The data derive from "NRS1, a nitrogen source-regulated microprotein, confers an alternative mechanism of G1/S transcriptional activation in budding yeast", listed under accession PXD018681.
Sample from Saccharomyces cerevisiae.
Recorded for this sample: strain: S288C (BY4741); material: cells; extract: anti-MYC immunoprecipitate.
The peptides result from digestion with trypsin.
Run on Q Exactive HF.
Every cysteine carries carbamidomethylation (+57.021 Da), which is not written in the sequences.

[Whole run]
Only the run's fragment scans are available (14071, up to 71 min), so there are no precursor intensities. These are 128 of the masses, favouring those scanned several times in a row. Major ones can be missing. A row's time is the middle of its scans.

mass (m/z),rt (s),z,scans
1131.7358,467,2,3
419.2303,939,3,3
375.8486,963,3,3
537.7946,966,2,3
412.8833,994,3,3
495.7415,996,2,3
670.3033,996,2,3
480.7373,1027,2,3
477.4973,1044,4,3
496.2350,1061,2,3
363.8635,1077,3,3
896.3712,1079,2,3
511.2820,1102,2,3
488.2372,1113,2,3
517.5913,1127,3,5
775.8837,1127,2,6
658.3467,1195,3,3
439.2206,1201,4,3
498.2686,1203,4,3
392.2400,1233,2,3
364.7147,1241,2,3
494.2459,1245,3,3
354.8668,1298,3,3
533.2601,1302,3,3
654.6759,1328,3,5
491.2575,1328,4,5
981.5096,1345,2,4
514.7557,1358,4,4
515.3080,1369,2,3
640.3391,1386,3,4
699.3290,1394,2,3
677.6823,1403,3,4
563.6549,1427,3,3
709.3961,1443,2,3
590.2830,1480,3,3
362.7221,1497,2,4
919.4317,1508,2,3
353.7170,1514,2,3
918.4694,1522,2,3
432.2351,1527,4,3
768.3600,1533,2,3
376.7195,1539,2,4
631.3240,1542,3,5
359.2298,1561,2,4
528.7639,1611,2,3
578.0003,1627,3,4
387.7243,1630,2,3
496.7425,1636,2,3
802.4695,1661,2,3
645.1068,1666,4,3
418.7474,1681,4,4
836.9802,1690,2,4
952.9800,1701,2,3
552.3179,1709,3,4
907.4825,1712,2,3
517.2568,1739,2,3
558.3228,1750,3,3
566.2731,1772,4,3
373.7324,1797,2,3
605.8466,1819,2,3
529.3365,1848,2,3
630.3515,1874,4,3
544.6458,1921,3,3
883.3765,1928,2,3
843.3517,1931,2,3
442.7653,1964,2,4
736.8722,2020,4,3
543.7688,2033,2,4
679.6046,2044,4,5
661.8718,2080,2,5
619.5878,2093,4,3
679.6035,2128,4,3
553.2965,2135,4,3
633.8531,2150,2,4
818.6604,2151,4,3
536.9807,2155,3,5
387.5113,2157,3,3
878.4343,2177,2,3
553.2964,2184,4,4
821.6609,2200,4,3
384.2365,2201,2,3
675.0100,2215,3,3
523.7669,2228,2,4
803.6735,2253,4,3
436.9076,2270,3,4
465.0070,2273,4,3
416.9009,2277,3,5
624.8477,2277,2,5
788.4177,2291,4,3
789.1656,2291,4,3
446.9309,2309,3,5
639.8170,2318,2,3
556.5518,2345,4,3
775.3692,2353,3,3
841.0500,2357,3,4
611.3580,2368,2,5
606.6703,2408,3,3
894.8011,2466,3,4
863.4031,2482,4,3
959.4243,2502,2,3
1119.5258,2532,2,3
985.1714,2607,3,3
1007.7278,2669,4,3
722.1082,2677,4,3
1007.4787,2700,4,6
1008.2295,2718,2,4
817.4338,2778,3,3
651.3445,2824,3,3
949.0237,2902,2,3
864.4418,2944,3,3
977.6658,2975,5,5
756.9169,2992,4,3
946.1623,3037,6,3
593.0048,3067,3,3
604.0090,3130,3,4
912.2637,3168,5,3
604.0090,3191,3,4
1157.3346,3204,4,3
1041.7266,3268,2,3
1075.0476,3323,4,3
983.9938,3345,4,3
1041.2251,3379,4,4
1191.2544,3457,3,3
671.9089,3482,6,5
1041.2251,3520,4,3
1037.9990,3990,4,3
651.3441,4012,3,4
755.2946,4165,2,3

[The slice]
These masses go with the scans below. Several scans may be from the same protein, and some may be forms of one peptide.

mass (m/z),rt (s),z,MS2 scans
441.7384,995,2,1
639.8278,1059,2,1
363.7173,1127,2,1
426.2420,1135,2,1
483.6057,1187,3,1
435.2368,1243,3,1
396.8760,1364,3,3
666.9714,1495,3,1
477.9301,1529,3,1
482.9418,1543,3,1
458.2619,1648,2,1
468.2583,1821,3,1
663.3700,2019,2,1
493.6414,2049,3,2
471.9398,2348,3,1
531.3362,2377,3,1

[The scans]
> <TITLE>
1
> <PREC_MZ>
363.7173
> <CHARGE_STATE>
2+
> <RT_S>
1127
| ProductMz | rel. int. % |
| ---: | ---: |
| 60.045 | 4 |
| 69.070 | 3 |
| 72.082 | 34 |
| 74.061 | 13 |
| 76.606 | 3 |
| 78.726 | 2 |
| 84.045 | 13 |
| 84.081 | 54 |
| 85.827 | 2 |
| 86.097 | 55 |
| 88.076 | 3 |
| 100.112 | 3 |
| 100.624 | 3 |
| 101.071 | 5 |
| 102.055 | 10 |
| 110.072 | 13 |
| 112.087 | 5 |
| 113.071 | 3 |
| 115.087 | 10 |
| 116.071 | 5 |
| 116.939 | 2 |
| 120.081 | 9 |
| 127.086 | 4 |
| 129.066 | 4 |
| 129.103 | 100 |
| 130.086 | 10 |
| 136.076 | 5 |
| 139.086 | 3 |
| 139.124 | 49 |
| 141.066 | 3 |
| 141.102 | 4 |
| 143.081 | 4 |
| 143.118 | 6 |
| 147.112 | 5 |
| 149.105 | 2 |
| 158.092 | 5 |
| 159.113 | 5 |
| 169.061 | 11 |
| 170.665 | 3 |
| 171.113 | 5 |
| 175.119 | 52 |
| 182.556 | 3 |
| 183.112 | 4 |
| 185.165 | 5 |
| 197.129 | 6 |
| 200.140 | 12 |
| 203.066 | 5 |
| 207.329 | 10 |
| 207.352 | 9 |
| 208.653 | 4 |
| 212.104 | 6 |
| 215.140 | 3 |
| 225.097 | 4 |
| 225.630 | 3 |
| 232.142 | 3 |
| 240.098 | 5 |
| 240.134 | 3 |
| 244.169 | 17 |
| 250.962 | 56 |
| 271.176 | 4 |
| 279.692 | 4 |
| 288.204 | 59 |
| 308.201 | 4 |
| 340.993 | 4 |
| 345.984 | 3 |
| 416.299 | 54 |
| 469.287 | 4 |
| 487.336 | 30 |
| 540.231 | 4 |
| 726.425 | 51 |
Annotation:
- a1+, 84.045
- imm. K-NH3, 84.081
- imm. L/I, 86.097
- imm. Q, 101.071
- imm. R-NH3, 112.087
- a2+, 141.066
- y1-NH3+, 158.092
- b2+, 169.061
- y1+, 175.119
- a3+, 212.104
- b3+, 240.098
- y4++, 244.169
- y2-NH3+, 271.176
- y5++, 279.692
- y2+, 288.204
- y6++, 308.201
- y3+, 416.299
- y4+, 487.336
- precursor+, 726.425
Putative peptide: (-17.03)-QGAAKLR - 0.99

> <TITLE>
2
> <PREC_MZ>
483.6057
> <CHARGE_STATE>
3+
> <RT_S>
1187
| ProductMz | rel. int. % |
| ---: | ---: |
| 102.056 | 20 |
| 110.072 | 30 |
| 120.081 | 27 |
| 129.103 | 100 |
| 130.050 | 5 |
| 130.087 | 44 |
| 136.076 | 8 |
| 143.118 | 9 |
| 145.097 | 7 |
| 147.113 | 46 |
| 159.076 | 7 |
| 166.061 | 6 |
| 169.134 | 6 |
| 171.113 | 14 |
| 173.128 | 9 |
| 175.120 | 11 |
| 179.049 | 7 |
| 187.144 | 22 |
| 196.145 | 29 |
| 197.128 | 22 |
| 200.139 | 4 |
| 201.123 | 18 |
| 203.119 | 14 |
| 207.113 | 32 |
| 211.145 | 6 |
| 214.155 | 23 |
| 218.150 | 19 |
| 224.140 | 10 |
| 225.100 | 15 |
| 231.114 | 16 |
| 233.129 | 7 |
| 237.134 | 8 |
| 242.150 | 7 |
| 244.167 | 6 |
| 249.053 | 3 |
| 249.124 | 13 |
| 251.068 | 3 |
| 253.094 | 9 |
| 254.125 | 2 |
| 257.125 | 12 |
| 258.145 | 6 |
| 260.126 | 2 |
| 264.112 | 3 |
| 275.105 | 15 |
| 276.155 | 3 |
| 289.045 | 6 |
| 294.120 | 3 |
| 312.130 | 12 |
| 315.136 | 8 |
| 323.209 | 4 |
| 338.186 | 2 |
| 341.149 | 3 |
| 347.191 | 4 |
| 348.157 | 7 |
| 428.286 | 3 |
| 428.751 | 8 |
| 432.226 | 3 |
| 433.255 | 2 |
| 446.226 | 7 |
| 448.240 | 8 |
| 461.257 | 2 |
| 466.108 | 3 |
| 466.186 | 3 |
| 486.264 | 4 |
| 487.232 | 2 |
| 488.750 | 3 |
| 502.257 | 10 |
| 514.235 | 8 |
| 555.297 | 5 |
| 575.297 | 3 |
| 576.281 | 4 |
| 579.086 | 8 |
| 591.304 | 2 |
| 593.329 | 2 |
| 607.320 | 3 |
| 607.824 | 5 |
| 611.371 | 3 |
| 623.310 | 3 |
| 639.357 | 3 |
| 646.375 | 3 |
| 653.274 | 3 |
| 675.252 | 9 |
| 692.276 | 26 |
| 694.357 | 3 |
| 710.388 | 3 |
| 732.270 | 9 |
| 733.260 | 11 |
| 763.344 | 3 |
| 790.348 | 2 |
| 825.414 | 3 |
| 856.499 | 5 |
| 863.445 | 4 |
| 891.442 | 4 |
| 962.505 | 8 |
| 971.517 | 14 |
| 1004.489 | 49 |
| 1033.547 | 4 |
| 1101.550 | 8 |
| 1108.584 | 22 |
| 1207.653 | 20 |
Annotation:
- imm. H, 110.072
- y1-H2O+, 129.103
- y1-NH3+, 130.087
- y1+, 147.113
- y2-H2O+, 200.139
- y2-NH3+, 201.123
- a2+, 214.155
- y2+, 218.150
- b2-H2O+, 224.140
- b2+, 242.150
- b3-H2O+, 323.209
- y4+, 428.286
- y9++, 428.751
- b4-NH3+, 461.257
- y10++, 486.264
- b10-H2O++, 502.257
- b5-H2O+, 575.297
- b5-NH3+, 576.281
- b12-H2O++, 607.320
- b12-NH3++, 607.824
- y9+, 856.499
- y10+, 971.517
- b10-NH3+, 1004.489
- b11-NH3+, 1101.550
- y11+, 1108.584
- y12+, 1207.653
Putative peptide: QIVHDSGRGAPLAK - 0.99

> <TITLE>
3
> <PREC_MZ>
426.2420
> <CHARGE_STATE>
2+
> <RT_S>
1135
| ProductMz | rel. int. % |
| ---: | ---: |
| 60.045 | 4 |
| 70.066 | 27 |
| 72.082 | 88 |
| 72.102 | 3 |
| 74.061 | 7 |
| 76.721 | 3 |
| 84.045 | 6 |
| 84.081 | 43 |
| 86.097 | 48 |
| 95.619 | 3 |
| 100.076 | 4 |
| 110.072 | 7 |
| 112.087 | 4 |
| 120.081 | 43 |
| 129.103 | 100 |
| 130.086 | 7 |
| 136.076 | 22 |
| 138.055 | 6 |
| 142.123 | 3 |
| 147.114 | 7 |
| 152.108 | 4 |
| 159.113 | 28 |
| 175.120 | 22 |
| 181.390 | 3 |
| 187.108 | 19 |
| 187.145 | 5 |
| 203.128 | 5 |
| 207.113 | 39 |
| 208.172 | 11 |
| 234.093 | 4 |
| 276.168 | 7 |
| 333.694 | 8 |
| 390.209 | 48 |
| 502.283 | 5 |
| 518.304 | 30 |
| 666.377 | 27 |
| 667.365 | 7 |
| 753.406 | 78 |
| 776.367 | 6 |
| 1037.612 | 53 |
Annotation:
- imm. S, 60.045
- imm. V, 72.082
- imm. T, 74.061
- imm. K-NH3, 84.081
- imm. R-NH3, 112.087
- imm. F, 120.081
- a2+, 159.113
- y1+, 175.120
- b2+, 187.108
- y2+, 276.168
- y3+, 390.209
- y4+, 518.304
Putative peptide: VSFKNTR - 0.98

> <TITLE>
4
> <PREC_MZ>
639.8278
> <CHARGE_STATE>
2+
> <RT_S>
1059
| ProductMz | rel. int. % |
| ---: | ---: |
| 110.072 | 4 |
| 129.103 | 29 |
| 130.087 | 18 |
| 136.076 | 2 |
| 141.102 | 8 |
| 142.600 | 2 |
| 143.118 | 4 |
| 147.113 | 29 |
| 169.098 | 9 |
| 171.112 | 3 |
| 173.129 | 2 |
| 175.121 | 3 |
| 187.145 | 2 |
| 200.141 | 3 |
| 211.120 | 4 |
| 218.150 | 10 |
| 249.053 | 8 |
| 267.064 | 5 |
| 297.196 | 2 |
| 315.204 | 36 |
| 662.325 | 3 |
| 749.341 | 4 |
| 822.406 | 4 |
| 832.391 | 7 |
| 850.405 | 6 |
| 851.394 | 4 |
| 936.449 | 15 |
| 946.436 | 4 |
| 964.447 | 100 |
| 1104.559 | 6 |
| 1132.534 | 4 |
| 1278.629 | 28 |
Annotation:
- y1-H2O+, 129.103
- y1-NH3+, 130.087
- imm. Y, 136.076
- internal PA-CO, 141.102
- y1+, 147.113
- internal PA, 169.098
- y2-H2O+, 200.141
- y2+, 218.150
- y3+, 315.204
- b6+, 662.325
- a8+, 822.406
- b8-H2O+, 832.391
- b8+, 850.405
- a9+, 936.449
- b9-H2O+, 946.436
- b9+, 964.447
- b11+, 1132.534
Putative peptide: (+42.01)-ARYGATSTNPAK - 0.90

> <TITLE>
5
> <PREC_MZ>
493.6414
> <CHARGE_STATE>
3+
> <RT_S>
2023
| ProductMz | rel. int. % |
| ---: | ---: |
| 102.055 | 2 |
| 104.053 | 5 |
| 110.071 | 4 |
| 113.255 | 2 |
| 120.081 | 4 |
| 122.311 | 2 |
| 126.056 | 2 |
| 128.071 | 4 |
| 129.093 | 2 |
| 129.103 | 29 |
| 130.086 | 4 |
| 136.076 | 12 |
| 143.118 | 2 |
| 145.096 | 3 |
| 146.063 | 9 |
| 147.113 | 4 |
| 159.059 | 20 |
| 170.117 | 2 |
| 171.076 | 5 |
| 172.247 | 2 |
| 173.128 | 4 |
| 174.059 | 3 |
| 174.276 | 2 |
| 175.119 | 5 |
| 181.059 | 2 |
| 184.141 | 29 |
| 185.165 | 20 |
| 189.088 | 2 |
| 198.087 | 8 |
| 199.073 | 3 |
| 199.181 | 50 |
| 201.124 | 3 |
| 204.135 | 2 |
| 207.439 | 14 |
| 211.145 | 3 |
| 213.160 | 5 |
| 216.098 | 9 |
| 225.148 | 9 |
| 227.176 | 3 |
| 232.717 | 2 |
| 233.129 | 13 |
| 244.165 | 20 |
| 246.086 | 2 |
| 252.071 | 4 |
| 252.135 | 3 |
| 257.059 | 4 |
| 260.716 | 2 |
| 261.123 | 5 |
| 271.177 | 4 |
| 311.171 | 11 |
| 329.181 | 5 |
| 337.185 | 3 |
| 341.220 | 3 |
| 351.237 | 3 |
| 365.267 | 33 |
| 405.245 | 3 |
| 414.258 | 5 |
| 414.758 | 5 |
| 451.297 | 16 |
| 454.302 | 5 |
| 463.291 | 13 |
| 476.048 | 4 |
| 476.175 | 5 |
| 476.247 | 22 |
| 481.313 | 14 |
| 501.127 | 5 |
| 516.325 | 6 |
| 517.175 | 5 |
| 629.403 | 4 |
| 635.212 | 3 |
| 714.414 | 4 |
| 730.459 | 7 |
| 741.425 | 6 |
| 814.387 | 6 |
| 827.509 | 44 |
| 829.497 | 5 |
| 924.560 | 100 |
Annotation:
- y1+, 175.119
- a2+, 199.181
- b2+, 227.176
- internal IQS-H2O, 311.171
- internal IQS, 329.181
- y7++, 414.258
- y4+, 516.325
- y5+, 629.403
- y6+, 730.459
- y7+, 827.509
- y8+, 924.560
Putative peptide: LIQSLPPTLKVNR - 0.99

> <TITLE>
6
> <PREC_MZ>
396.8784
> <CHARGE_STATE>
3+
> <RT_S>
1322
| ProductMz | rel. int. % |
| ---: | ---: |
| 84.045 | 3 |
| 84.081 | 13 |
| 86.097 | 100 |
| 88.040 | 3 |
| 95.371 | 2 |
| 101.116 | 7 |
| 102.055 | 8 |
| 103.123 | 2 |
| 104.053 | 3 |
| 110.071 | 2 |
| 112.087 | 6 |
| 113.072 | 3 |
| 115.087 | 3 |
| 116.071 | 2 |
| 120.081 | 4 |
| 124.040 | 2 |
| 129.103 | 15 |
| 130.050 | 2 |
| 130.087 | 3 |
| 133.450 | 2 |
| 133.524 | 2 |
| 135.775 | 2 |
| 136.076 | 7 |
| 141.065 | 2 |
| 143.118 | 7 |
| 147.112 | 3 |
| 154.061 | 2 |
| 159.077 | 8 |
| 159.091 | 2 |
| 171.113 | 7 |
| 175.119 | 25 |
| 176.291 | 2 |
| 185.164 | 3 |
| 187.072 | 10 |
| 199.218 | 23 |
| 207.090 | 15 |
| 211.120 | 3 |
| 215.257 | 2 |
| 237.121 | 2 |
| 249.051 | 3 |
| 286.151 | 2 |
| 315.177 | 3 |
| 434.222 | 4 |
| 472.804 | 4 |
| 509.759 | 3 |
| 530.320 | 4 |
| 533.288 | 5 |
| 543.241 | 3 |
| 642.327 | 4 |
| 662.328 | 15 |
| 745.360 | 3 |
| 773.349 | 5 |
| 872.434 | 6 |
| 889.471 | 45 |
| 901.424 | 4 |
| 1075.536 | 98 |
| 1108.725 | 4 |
Annotation:
- imm. E-H2O, 84.045
- imm. L/I, 86.097
- imm. E, 102.055
- imm. M, 104.053
- imm. R-NH3, 112.087
- a2+, 143.118
- internal GE-CO, 159.077
- b2+, 171.113
- y1+, 175.119
- internal GE, 187.072
- y2-NH3+, 286.151
- y3+, 434.222
- y8++, 509.759
- y4+, 533.288
- y5+, 662.328
- y7-NH3+, 872.434
- y7+, 889.471
- y9+, 1075.536
Putative peptide: IGEAREVMQR - 0.99

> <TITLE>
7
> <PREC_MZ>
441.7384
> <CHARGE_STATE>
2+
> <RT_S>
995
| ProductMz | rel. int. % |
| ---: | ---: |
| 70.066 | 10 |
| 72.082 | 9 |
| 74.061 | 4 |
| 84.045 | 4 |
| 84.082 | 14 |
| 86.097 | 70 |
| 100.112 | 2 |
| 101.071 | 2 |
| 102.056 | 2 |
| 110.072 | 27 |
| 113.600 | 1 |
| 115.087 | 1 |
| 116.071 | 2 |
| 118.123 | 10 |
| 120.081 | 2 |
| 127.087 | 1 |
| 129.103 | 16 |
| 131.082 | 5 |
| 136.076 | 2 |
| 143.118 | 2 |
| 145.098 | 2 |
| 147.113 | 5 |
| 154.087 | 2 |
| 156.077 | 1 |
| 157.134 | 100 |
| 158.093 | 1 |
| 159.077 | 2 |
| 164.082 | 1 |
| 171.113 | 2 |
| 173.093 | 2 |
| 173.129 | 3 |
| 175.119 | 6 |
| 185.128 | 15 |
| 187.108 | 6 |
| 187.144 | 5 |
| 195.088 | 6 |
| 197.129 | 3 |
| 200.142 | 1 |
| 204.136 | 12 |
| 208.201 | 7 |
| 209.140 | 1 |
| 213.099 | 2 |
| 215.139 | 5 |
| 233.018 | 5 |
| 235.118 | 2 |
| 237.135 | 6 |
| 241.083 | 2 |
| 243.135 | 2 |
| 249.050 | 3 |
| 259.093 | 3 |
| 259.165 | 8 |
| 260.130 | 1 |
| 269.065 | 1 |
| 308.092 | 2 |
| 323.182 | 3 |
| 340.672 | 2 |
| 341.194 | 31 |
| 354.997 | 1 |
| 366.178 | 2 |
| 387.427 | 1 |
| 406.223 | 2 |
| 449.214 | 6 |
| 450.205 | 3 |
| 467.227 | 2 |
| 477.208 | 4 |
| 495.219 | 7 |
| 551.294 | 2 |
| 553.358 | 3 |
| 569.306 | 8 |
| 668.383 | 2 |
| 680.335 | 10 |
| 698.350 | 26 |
Annotation:
- imm. V, 72.082
- imm. E-H2O, 84.045
- imm. K-NH3, 84.082
- imm. L/I, 86.097
- imm. E, 102.056
- imm. H, 110.072
- y1-H2O+, 129.103
- y1+, 147.113
- a2+, 157.134
- b2+, 185.128
- y2-NH3+, 187.108
- internal HG, 195.088
- y2+, 204.136
- internal VH-CO, 209.140
- internal IE-CO, 215.139
- internal VH, 237.135
- internal EE-H2O, 241.083
- internal IE, 243.135
- internal EE, 259.093
- y3-H2O+, 323.182
- y6-H2O++, 340.672
- y3+, 341.194
- internal EVH, 366.178
- y7++, 406.223
- internal EEVH, 495.219
- y5-H2O+, 551.294
- y5+, 569.306
- y6-H2O+, 680.335
- y6+, 698.350
Putative peptide: AIEEVHGK - 0.99

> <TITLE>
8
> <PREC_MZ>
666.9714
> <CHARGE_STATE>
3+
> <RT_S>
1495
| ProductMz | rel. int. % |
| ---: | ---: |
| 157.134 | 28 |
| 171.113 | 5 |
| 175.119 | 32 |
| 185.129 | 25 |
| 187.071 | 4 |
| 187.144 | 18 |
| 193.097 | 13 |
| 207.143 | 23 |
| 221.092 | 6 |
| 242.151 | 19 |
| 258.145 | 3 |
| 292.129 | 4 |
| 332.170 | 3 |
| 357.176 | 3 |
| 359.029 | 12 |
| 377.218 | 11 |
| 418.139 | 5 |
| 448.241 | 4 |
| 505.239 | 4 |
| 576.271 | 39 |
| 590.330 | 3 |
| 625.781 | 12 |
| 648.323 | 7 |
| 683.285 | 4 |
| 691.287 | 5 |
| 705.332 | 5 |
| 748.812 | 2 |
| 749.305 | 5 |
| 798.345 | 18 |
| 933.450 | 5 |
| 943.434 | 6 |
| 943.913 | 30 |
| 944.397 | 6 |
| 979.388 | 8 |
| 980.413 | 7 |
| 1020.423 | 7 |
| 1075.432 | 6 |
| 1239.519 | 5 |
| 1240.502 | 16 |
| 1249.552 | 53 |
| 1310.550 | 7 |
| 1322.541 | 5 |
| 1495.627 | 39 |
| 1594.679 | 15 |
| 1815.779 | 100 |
Annotation:
- a2+, 157.134
- y1+, 175.119
- b2+, 185.129
- internal DA, 187.071
- internal GY-CO, 193.097
- internal GY, 221.092
- b3+, 242.151
- internal AGY, 292.129
- y4+, 505.239
- y5+, 576.271
- y6+, 691.287
- y12+, 1249.552
- y14+, 1495.627
- y15+, 1594.679
Putative peptide: IAGYVMDNRSGGSDASQDR - 0.99

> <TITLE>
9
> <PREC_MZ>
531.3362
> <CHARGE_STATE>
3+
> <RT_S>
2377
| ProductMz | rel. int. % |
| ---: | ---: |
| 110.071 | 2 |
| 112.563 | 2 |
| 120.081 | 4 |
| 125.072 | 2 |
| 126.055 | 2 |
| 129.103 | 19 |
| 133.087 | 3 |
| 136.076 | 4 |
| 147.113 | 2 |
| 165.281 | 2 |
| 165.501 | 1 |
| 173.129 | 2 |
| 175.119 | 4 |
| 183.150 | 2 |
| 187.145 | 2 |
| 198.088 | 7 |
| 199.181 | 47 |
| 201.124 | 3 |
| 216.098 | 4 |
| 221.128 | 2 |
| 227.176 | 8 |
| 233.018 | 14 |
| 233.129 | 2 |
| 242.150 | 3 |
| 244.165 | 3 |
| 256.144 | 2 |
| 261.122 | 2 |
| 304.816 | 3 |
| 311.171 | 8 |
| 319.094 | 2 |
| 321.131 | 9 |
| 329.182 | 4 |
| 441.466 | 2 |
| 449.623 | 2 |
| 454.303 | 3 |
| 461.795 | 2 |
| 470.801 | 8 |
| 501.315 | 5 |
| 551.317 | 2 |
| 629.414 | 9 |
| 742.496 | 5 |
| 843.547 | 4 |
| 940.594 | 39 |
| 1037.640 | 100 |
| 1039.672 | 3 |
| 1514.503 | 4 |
Against scan 5, the neutral mass is about 113.08 Da heavier. Recurring here: scan 5's b2+. Shifted by that mass, divided by the ion's charge: that scan's y4+ to 629.414 (y5+ here), y5+ to 742.496 (y6+ here), y6+ to 843.547 (y7+ here), y7+ to 940.594 (y8+ here), y7++ to 470.801 (y8++ here).
Annotation:
- internal SL-CO, 173.129
- internal QS-H2O, 198.088
- a2+, 199.181
- internal SL, 201.124
- internal QS, 216.098
- b2+, 227.176
- internal IQ, 242.150
- internal IQS-H2O, 311.171
- internal IQS, 329.182
- y8-H2O++, 461.795
- y8++, 470.801
- y4+, 501.315
- y5+, 629.414
- y6+, 742.496
- y7+, 843.547
- y8+, 940.594
- y9+, 1037.640
Putative peptide: LIQSLPPTLKVNRL - 0.99

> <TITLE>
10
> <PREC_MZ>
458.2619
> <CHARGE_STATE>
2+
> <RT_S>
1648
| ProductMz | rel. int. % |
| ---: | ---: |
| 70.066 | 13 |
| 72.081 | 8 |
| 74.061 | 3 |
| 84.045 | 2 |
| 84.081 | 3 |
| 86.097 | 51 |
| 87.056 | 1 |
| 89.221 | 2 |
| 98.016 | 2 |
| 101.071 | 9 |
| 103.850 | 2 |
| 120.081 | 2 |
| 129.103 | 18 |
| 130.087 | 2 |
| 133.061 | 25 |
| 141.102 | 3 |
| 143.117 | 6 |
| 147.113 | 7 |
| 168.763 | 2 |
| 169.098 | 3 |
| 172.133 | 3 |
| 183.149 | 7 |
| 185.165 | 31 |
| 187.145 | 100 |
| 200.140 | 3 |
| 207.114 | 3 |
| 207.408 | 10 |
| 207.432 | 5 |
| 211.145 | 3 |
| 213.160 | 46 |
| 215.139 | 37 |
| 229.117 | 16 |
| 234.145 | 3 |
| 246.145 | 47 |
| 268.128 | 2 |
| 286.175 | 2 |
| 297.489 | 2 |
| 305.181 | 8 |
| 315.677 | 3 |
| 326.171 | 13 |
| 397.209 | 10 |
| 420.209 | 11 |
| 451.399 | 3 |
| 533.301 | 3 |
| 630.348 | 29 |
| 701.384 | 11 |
Annotation:
- imm. P, 70.066
- a1+, 74.061
- imm. K-NH3, 84.081
- imm. L/I, 86.097
- y1-H2O+, 129.103
- y1-NH3+, 130.087
- internal AP-CO, 141.102
- y1+, 147.113
- internal AP, 169.098
- internal PL-CO, 183.149
- a2+, 187.145
- internal PL, 211.145
- b2+, 215.139
- internal LD, 229.117
- y2+, 234.145
- b3+, 286.175
- y3+, 305.181
- y6++, 315.677
- internal PLD, 326.171
- internal APLD, 397.209
- y4+, 420.209
- y6+, 630.348
- y7+, 701.384
Putative peptide: TLAPLDASK - 0.99

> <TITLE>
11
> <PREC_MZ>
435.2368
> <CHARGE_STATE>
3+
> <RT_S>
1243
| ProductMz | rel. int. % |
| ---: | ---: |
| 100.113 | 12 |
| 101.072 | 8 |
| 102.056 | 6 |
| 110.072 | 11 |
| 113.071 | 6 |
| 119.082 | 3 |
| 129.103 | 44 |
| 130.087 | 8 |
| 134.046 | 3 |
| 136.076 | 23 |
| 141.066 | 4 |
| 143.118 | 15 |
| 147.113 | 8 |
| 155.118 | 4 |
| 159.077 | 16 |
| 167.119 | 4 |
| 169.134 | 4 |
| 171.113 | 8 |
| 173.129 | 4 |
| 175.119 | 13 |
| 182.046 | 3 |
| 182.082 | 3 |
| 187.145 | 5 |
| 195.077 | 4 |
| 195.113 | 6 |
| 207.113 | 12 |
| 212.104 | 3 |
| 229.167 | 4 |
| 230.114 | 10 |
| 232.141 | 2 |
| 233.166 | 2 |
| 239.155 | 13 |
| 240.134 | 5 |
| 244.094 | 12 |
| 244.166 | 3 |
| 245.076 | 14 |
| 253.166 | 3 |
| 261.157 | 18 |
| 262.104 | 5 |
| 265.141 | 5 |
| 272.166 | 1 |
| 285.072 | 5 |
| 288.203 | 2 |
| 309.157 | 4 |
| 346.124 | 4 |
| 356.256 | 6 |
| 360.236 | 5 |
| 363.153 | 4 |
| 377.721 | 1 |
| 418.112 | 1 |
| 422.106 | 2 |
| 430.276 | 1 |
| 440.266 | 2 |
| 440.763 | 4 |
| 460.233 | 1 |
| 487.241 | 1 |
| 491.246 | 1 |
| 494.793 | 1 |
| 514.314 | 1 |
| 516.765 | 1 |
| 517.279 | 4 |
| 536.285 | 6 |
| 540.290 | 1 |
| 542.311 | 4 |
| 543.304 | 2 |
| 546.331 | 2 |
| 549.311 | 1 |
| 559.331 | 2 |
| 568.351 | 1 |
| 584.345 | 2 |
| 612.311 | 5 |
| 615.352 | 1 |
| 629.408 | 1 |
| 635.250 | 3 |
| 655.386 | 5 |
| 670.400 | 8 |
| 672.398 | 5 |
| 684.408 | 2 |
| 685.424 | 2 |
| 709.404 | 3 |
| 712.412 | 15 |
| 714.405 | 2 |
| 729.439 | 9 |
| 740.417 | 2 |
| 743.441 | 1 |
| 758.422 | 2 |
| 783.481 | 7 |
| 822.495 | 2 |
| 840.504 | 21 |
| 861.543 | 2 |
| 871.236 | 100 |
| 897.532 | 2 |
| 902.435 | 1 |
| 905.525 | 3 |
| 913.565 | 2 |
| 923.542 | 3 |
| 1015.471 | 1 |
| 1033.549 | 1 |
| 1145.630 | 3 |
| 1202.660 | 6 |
Annotation:
- imm. Q, 101.072
- y1+, 134.046
- b2-H2O+, 141.066
- b2+, 159.077
- y2-H2O+, 244.094
- a3+, 244.166
- y2-NH3+, 245.076
- y2+, 262.104
- b3+, 272.166
- y3-NH3+, 346.124
- y3+, 363.153
- y8++, 460.233
- y4+, 491.246
- y8-NH3+, 902.435
- b9-H2O+, 923.542
- y10+, 1145.630
- y11+, 1202.660
Putative peptide: TGLLRGSQKTQD - 0.90

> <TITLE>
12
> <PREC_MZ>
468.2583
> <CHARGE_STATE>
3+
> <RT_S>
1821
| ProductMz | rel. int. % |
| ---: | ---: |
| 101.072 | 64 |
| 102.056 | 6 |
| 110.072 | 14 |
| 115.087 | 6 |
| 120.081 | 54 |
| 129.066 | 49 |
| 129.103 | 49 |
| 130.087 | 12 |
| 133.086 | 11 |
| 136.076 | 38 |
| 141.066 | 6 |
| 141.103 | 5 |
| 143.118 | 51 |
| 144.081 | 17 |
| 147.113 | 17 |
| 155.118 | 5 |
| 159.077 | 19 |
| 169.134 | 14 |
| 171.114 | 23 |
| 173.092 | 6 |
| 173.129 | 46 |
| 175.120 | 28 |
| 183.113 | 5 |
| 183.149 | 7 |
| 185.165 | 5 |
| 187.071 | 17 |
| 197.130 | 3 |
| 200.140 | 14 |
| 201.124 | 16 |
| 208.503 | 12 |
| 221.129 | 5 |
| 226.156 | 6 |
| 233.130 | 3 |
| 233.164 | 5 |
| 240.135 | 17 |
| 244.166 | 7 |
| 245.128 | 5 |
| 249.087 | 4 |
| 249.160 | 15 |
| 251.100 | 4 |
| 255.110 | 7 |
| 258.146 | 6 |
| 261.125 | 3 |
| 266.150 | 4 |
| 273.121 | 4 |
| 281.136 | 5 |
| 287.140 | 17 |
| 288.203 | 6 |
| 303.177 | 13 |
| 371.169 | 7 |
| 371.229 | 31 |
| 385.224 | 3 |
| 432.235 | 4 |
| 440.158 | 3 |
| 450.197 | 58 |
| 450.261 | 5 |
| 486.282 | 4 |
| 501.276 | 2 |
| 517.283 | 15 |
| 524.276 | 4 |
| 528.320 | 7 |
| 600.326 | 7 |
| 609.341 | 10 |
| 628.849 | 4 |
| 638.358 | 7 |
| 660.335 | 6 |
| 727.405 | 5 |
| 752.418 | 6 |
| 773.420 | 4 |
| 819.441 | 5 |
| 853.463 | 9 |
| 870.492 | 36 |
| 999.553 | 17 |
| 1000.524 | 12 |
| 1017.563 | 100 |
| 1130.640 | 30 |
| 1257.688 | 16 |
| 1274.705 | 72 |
Annotation:
- a2+, 101.072
- imm. H, 110.072
- imm. F, 120.081
- b2+, 129.066
- internal SI-CO, 173.129
- y1+, 175.120
- internal SI-H2O, 183.113
- internal SI, 201.124
- internal GSI-H2O, 240.135
- b4-H2O+, 255.110
- internal GSI, 258.146
- b4+, 273.121
- y2+, 288.203
- y6++, 385.224
- y4-NH3+, 528.320
- y10++, 609.341
- y11-H2O++, 628.849
- y6-NH3+, 752.418
- y7-NH3+, 853.463
- y7+, 870.492
- y8-H2O+, 999.553
- y8-NH3+, 1000.524
- y8+, 1017.563
- y9+, 1130.640
- y11-NH3+, 1257.688
- y11+, 1274.705
Putative peptide: GAGSIFTSHTRLR - 0.99

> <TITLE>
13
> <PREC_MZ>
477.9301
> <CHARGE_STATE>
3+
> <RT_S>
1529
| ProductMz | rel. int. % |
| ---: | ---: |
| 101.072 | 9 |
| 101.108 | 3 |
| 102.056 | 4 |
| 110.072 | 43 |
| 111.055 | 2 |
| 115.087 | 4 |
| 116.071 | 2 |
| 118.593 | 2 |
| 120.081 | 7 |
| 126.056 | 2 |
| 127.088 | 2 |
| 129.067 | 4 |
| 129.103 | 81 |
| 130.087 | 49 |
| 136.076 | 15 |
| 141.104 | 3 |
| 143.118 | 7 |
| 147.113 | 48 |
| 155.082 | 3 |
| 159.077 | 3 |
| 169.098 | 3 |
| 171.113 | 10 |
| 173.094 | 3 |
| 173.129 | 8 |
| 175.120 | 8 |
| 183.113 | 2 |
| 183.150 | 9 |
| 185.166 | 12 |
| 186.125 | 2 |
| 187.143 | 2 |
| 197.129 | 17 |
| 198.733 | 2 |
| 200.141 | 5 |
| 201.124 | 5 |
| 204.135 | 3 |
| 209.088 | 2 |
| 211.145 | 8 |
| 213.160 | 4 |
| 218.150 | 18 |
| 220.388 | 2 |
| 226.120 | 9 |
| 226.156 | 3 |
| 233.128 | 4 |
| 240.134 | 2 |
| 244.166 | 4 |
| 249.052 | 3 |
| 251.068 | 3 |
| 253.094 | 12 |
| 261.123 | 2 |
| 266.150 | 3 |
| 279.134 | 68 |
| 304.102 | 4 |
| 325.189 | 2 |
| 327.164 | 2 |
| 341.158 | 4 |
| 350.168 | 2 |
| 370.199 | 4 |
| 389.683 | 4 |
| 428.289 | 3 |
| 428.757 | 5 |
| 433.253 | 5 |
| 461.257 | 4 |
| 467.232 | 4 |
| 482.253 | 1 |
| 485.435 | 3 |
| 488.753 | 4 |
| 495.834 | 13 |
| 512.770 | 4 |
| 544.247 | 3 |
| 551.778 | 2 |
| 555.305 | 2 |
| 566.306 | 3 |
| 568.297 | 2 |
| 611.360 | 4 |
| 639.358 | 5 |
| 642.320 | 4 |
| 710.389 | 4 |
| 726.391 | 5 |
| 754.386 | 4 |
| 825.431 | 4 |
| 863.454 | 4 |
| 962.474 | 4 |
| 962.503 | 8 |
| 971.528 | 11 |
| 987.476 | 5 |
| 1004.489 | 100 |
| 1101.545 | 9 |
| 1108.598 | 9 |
Compared with scan 2, this peptide measures about 17.03 Da lighter. Shared peaks include scan 2's y1+, y2+, y4+, y9++, y10+ and y11+.
Annotation:
- imm. Q, 101.072
- imm. K, 101.108
- imm. H, 110.072
- internal GA, 129.067
- y1-H2O+, 129.103
- y1-NH3+, 130.087
- internal AP-CO, 141.104
- y1+, 147.113
- internal AP, 169.098
- internal PL-CO, 183.150
- internal IV-CO, 185.166
- a2+, 197.129
- y2-H2O+, 200.141
- y2-NH3+, 201.124
- internal PL, 211.145
- internal IV, 213.160
- y2+, 218.150
- internal GAP, 226.120
- internal HD, 253.094
- y11+++, 370.199
- y4+, 428.289
- y9++, 428.757
- b4+, 461.257
- b9++, 467.232
- y10+, 971.528
- b10-NH3+, 987.476
- b10+, 1004.489
- b11+, 1101.545
- y11+, 1108.598
Putative peptide: (-17.03)-QIVHDSGRGAPLAK - 0.99

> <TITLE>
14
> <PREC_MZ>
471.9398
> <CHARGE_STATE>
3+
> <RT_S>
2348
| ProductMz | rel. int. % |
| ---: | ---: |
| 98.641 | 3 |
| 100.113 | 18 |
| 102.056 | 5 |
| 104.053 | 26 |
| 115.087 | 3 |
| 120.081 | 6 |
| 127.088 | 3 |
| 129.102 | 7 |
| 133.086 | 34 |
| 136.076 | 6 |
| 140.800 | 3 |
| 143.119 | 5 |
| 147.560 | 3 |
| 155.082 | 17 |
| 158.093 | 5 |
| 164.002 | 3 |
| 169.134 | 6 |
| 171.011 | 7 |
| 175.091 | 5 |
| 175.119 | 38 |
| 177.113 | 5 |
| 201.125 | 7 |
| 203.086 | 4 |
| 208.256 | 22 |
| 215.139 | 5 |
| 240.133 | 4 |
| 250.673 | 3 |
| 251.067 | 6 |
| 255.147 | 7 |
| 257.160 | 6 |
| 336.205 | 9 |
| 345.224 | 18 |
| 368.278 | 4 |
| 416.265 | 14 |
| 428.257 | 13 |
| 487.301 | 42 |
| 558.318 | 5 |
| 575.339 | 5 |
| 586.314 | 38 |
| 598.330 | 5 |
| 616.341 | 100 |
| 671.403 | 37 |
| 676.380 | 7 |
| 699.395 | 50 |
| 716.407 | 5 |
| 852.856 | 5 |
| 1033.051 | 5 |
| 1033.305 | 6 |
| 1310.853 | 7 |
Annotation:
- imm. E, 102.056
- imm. M, 104.053
- y1-NH3+, 158.093
- a2+, 175.091
- y1+, 175.119
- b2+, 203.086
- y2-NH3+, 257.160
- y3+, 345.224
- y4+, 416.265
- y12+++, 428.257
- y5+, 487.301
- a5+, 558.318
- b5+, 586.314
- y6-H2O+, 598.330
- y6+, 616.341
- a6+, 671.403
- b6+, 699.395
Putative peptide: MAIRNIVEAAAVR - 0.99

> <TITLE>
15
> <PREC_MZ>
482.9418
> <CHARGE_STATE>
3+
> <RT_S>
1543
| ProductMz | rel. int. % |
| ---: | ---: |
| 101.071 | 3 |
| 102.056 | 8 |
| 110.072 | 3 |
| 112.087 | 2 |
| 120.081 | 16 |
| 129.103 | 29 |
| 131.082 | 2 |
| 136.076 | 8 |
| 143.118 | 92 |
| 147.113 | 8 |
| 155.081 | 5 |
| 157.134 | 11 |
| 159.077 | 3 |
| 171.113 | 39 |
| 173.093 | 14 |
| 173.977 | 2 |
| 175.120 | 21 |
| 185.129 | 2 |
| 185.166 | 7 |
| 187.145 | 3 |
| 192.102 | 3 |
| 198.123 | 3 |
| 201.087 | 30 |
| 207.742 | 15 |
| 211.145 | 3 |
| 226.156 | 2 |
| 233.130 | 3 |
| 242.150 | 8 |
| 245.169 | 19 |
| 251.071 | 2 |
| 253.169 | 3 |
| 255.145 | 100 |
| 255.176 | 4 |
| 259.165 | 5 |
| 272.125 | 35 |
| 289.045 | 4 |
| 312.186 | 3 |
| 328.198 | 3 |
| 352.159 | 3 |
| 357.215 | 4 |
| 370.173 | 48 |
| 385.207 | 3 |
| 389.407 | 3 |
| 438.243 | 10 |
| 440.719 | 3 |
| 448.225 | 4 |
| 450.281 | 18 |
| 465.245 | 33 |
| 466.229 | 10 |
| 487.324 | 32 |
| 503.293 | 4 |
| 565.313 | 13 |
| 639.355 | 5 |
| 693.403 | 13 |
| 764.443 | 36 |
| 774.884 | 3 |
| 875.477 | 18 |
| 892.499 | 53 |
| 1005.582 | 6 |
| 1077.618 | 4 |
Annotation:
- imm. Q, 101.071
- imm. E, 102.056
- imm. R-NH3, 112.087
- imm. F, 120.081
- a2+, 143.118
- internal AI-CO, 157.134
- b2+, 171.113
- internal AE-CO, 173.093
- y1+, 175.120
- internal AI, 185.129
- internal AE, 201.087
- b3+, 242.150
- internal AEA, 272.125
- internal QAK, 328.198
- internal AEAI, 385.207
- y7-NH3++, 438.243
- y3+, 450.281
- y8++, 503.293
- y4+, 565.313
- y5+, 693.403
- y6+, 764.443
- y7-NH3+, 875.477
- y7+, 892.499
- y8+, 1005.582
Putative peptide: AVAEAIQAKDFKR - 0.99

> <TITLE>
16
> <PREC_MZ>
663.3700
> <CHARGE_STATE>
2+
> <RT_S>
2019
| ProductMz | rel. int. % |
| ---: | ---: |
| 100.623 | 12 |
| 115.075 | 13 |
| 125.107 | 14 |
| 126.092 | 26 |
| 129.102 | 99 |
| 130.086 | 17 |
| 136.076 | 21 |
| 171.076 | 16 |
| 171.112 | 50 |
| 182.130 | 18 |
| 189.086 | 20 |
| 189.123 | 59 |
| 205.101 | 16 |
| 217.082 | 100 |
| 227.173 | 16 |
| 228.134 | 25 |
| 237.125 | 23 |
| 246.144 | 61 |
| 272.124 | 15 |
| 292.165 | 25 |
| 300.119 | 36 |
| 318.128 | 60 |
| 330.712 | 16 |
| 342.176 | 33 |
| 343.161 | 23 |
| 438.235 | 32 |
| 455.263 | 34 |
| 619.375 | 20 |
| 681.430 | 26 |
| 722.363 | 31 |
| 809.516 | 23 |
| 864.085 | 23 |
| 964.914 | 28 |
Annotation: nothing assigned
Putative peptide: unknown

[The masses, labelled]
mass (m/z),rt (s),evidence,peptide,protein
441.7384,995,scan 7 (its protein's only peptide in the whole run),AIEEVHGK,NPL3 (rests on one peptide)
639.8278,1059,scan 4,(+42.01)-ARYGATSTNPAK,RPL17A (or a close relative)
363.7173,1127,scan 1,(-17.03)-QGAAKLR,RPL2B
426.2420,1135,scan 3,VSFKNTR,RPL17A (or a close relative)
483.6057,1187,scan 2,QIVHDSGRGAPLAK,RPL2B
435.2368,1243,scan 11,TGLLRGSQKTQD,RPL2B
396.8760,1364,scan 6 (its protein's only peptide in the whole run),IGEAREVMQR,ARF1 (or a close relative) (rests on one peptide)
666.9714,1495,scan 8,IAGYVMDNRSGGSDASQDR,RNQ1
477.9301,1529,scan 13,(-17.03)-QIVHDSGRGAPLAK,RPL2B
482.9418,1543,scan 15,AVAEAIQAKDFKR,PFK2
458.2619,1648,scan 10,TLAPLDASK,BAT2
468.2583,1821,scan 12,GAGSIFTSHTRLR,RPL2B
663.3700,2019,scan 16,unknown,-
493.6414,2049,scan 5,LIQSLPPTLKVNR,RPL38
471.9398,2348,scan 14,MAIRNIVEAAAVR,RPS26A (or a close relative)
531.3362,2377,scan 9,LIQSLPPTLKVNRL,RPL38

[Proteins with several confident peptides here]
- Scans 1, 2, 11, 12 and 13: 4 peptides of Large ribosomal subunit protein uL2B (RPL2B, P0CX46). These scans cover residues 11-30, 47-60 and 243-254 of its 254 residues.
- Scans 3 and 4: 2 peptides of Large ribosomal subunit protein uL22A (RPL17A, P05740). These scans cover residues 2-13 and 24-30 of its 184 residues. Each could also come from a close relative.
- Scans 5 and 9: 2 peptides of Large ribosomal subunit protein eL38 (RPL38, P49167). These scans cover residues 65-78 of its 78 residues.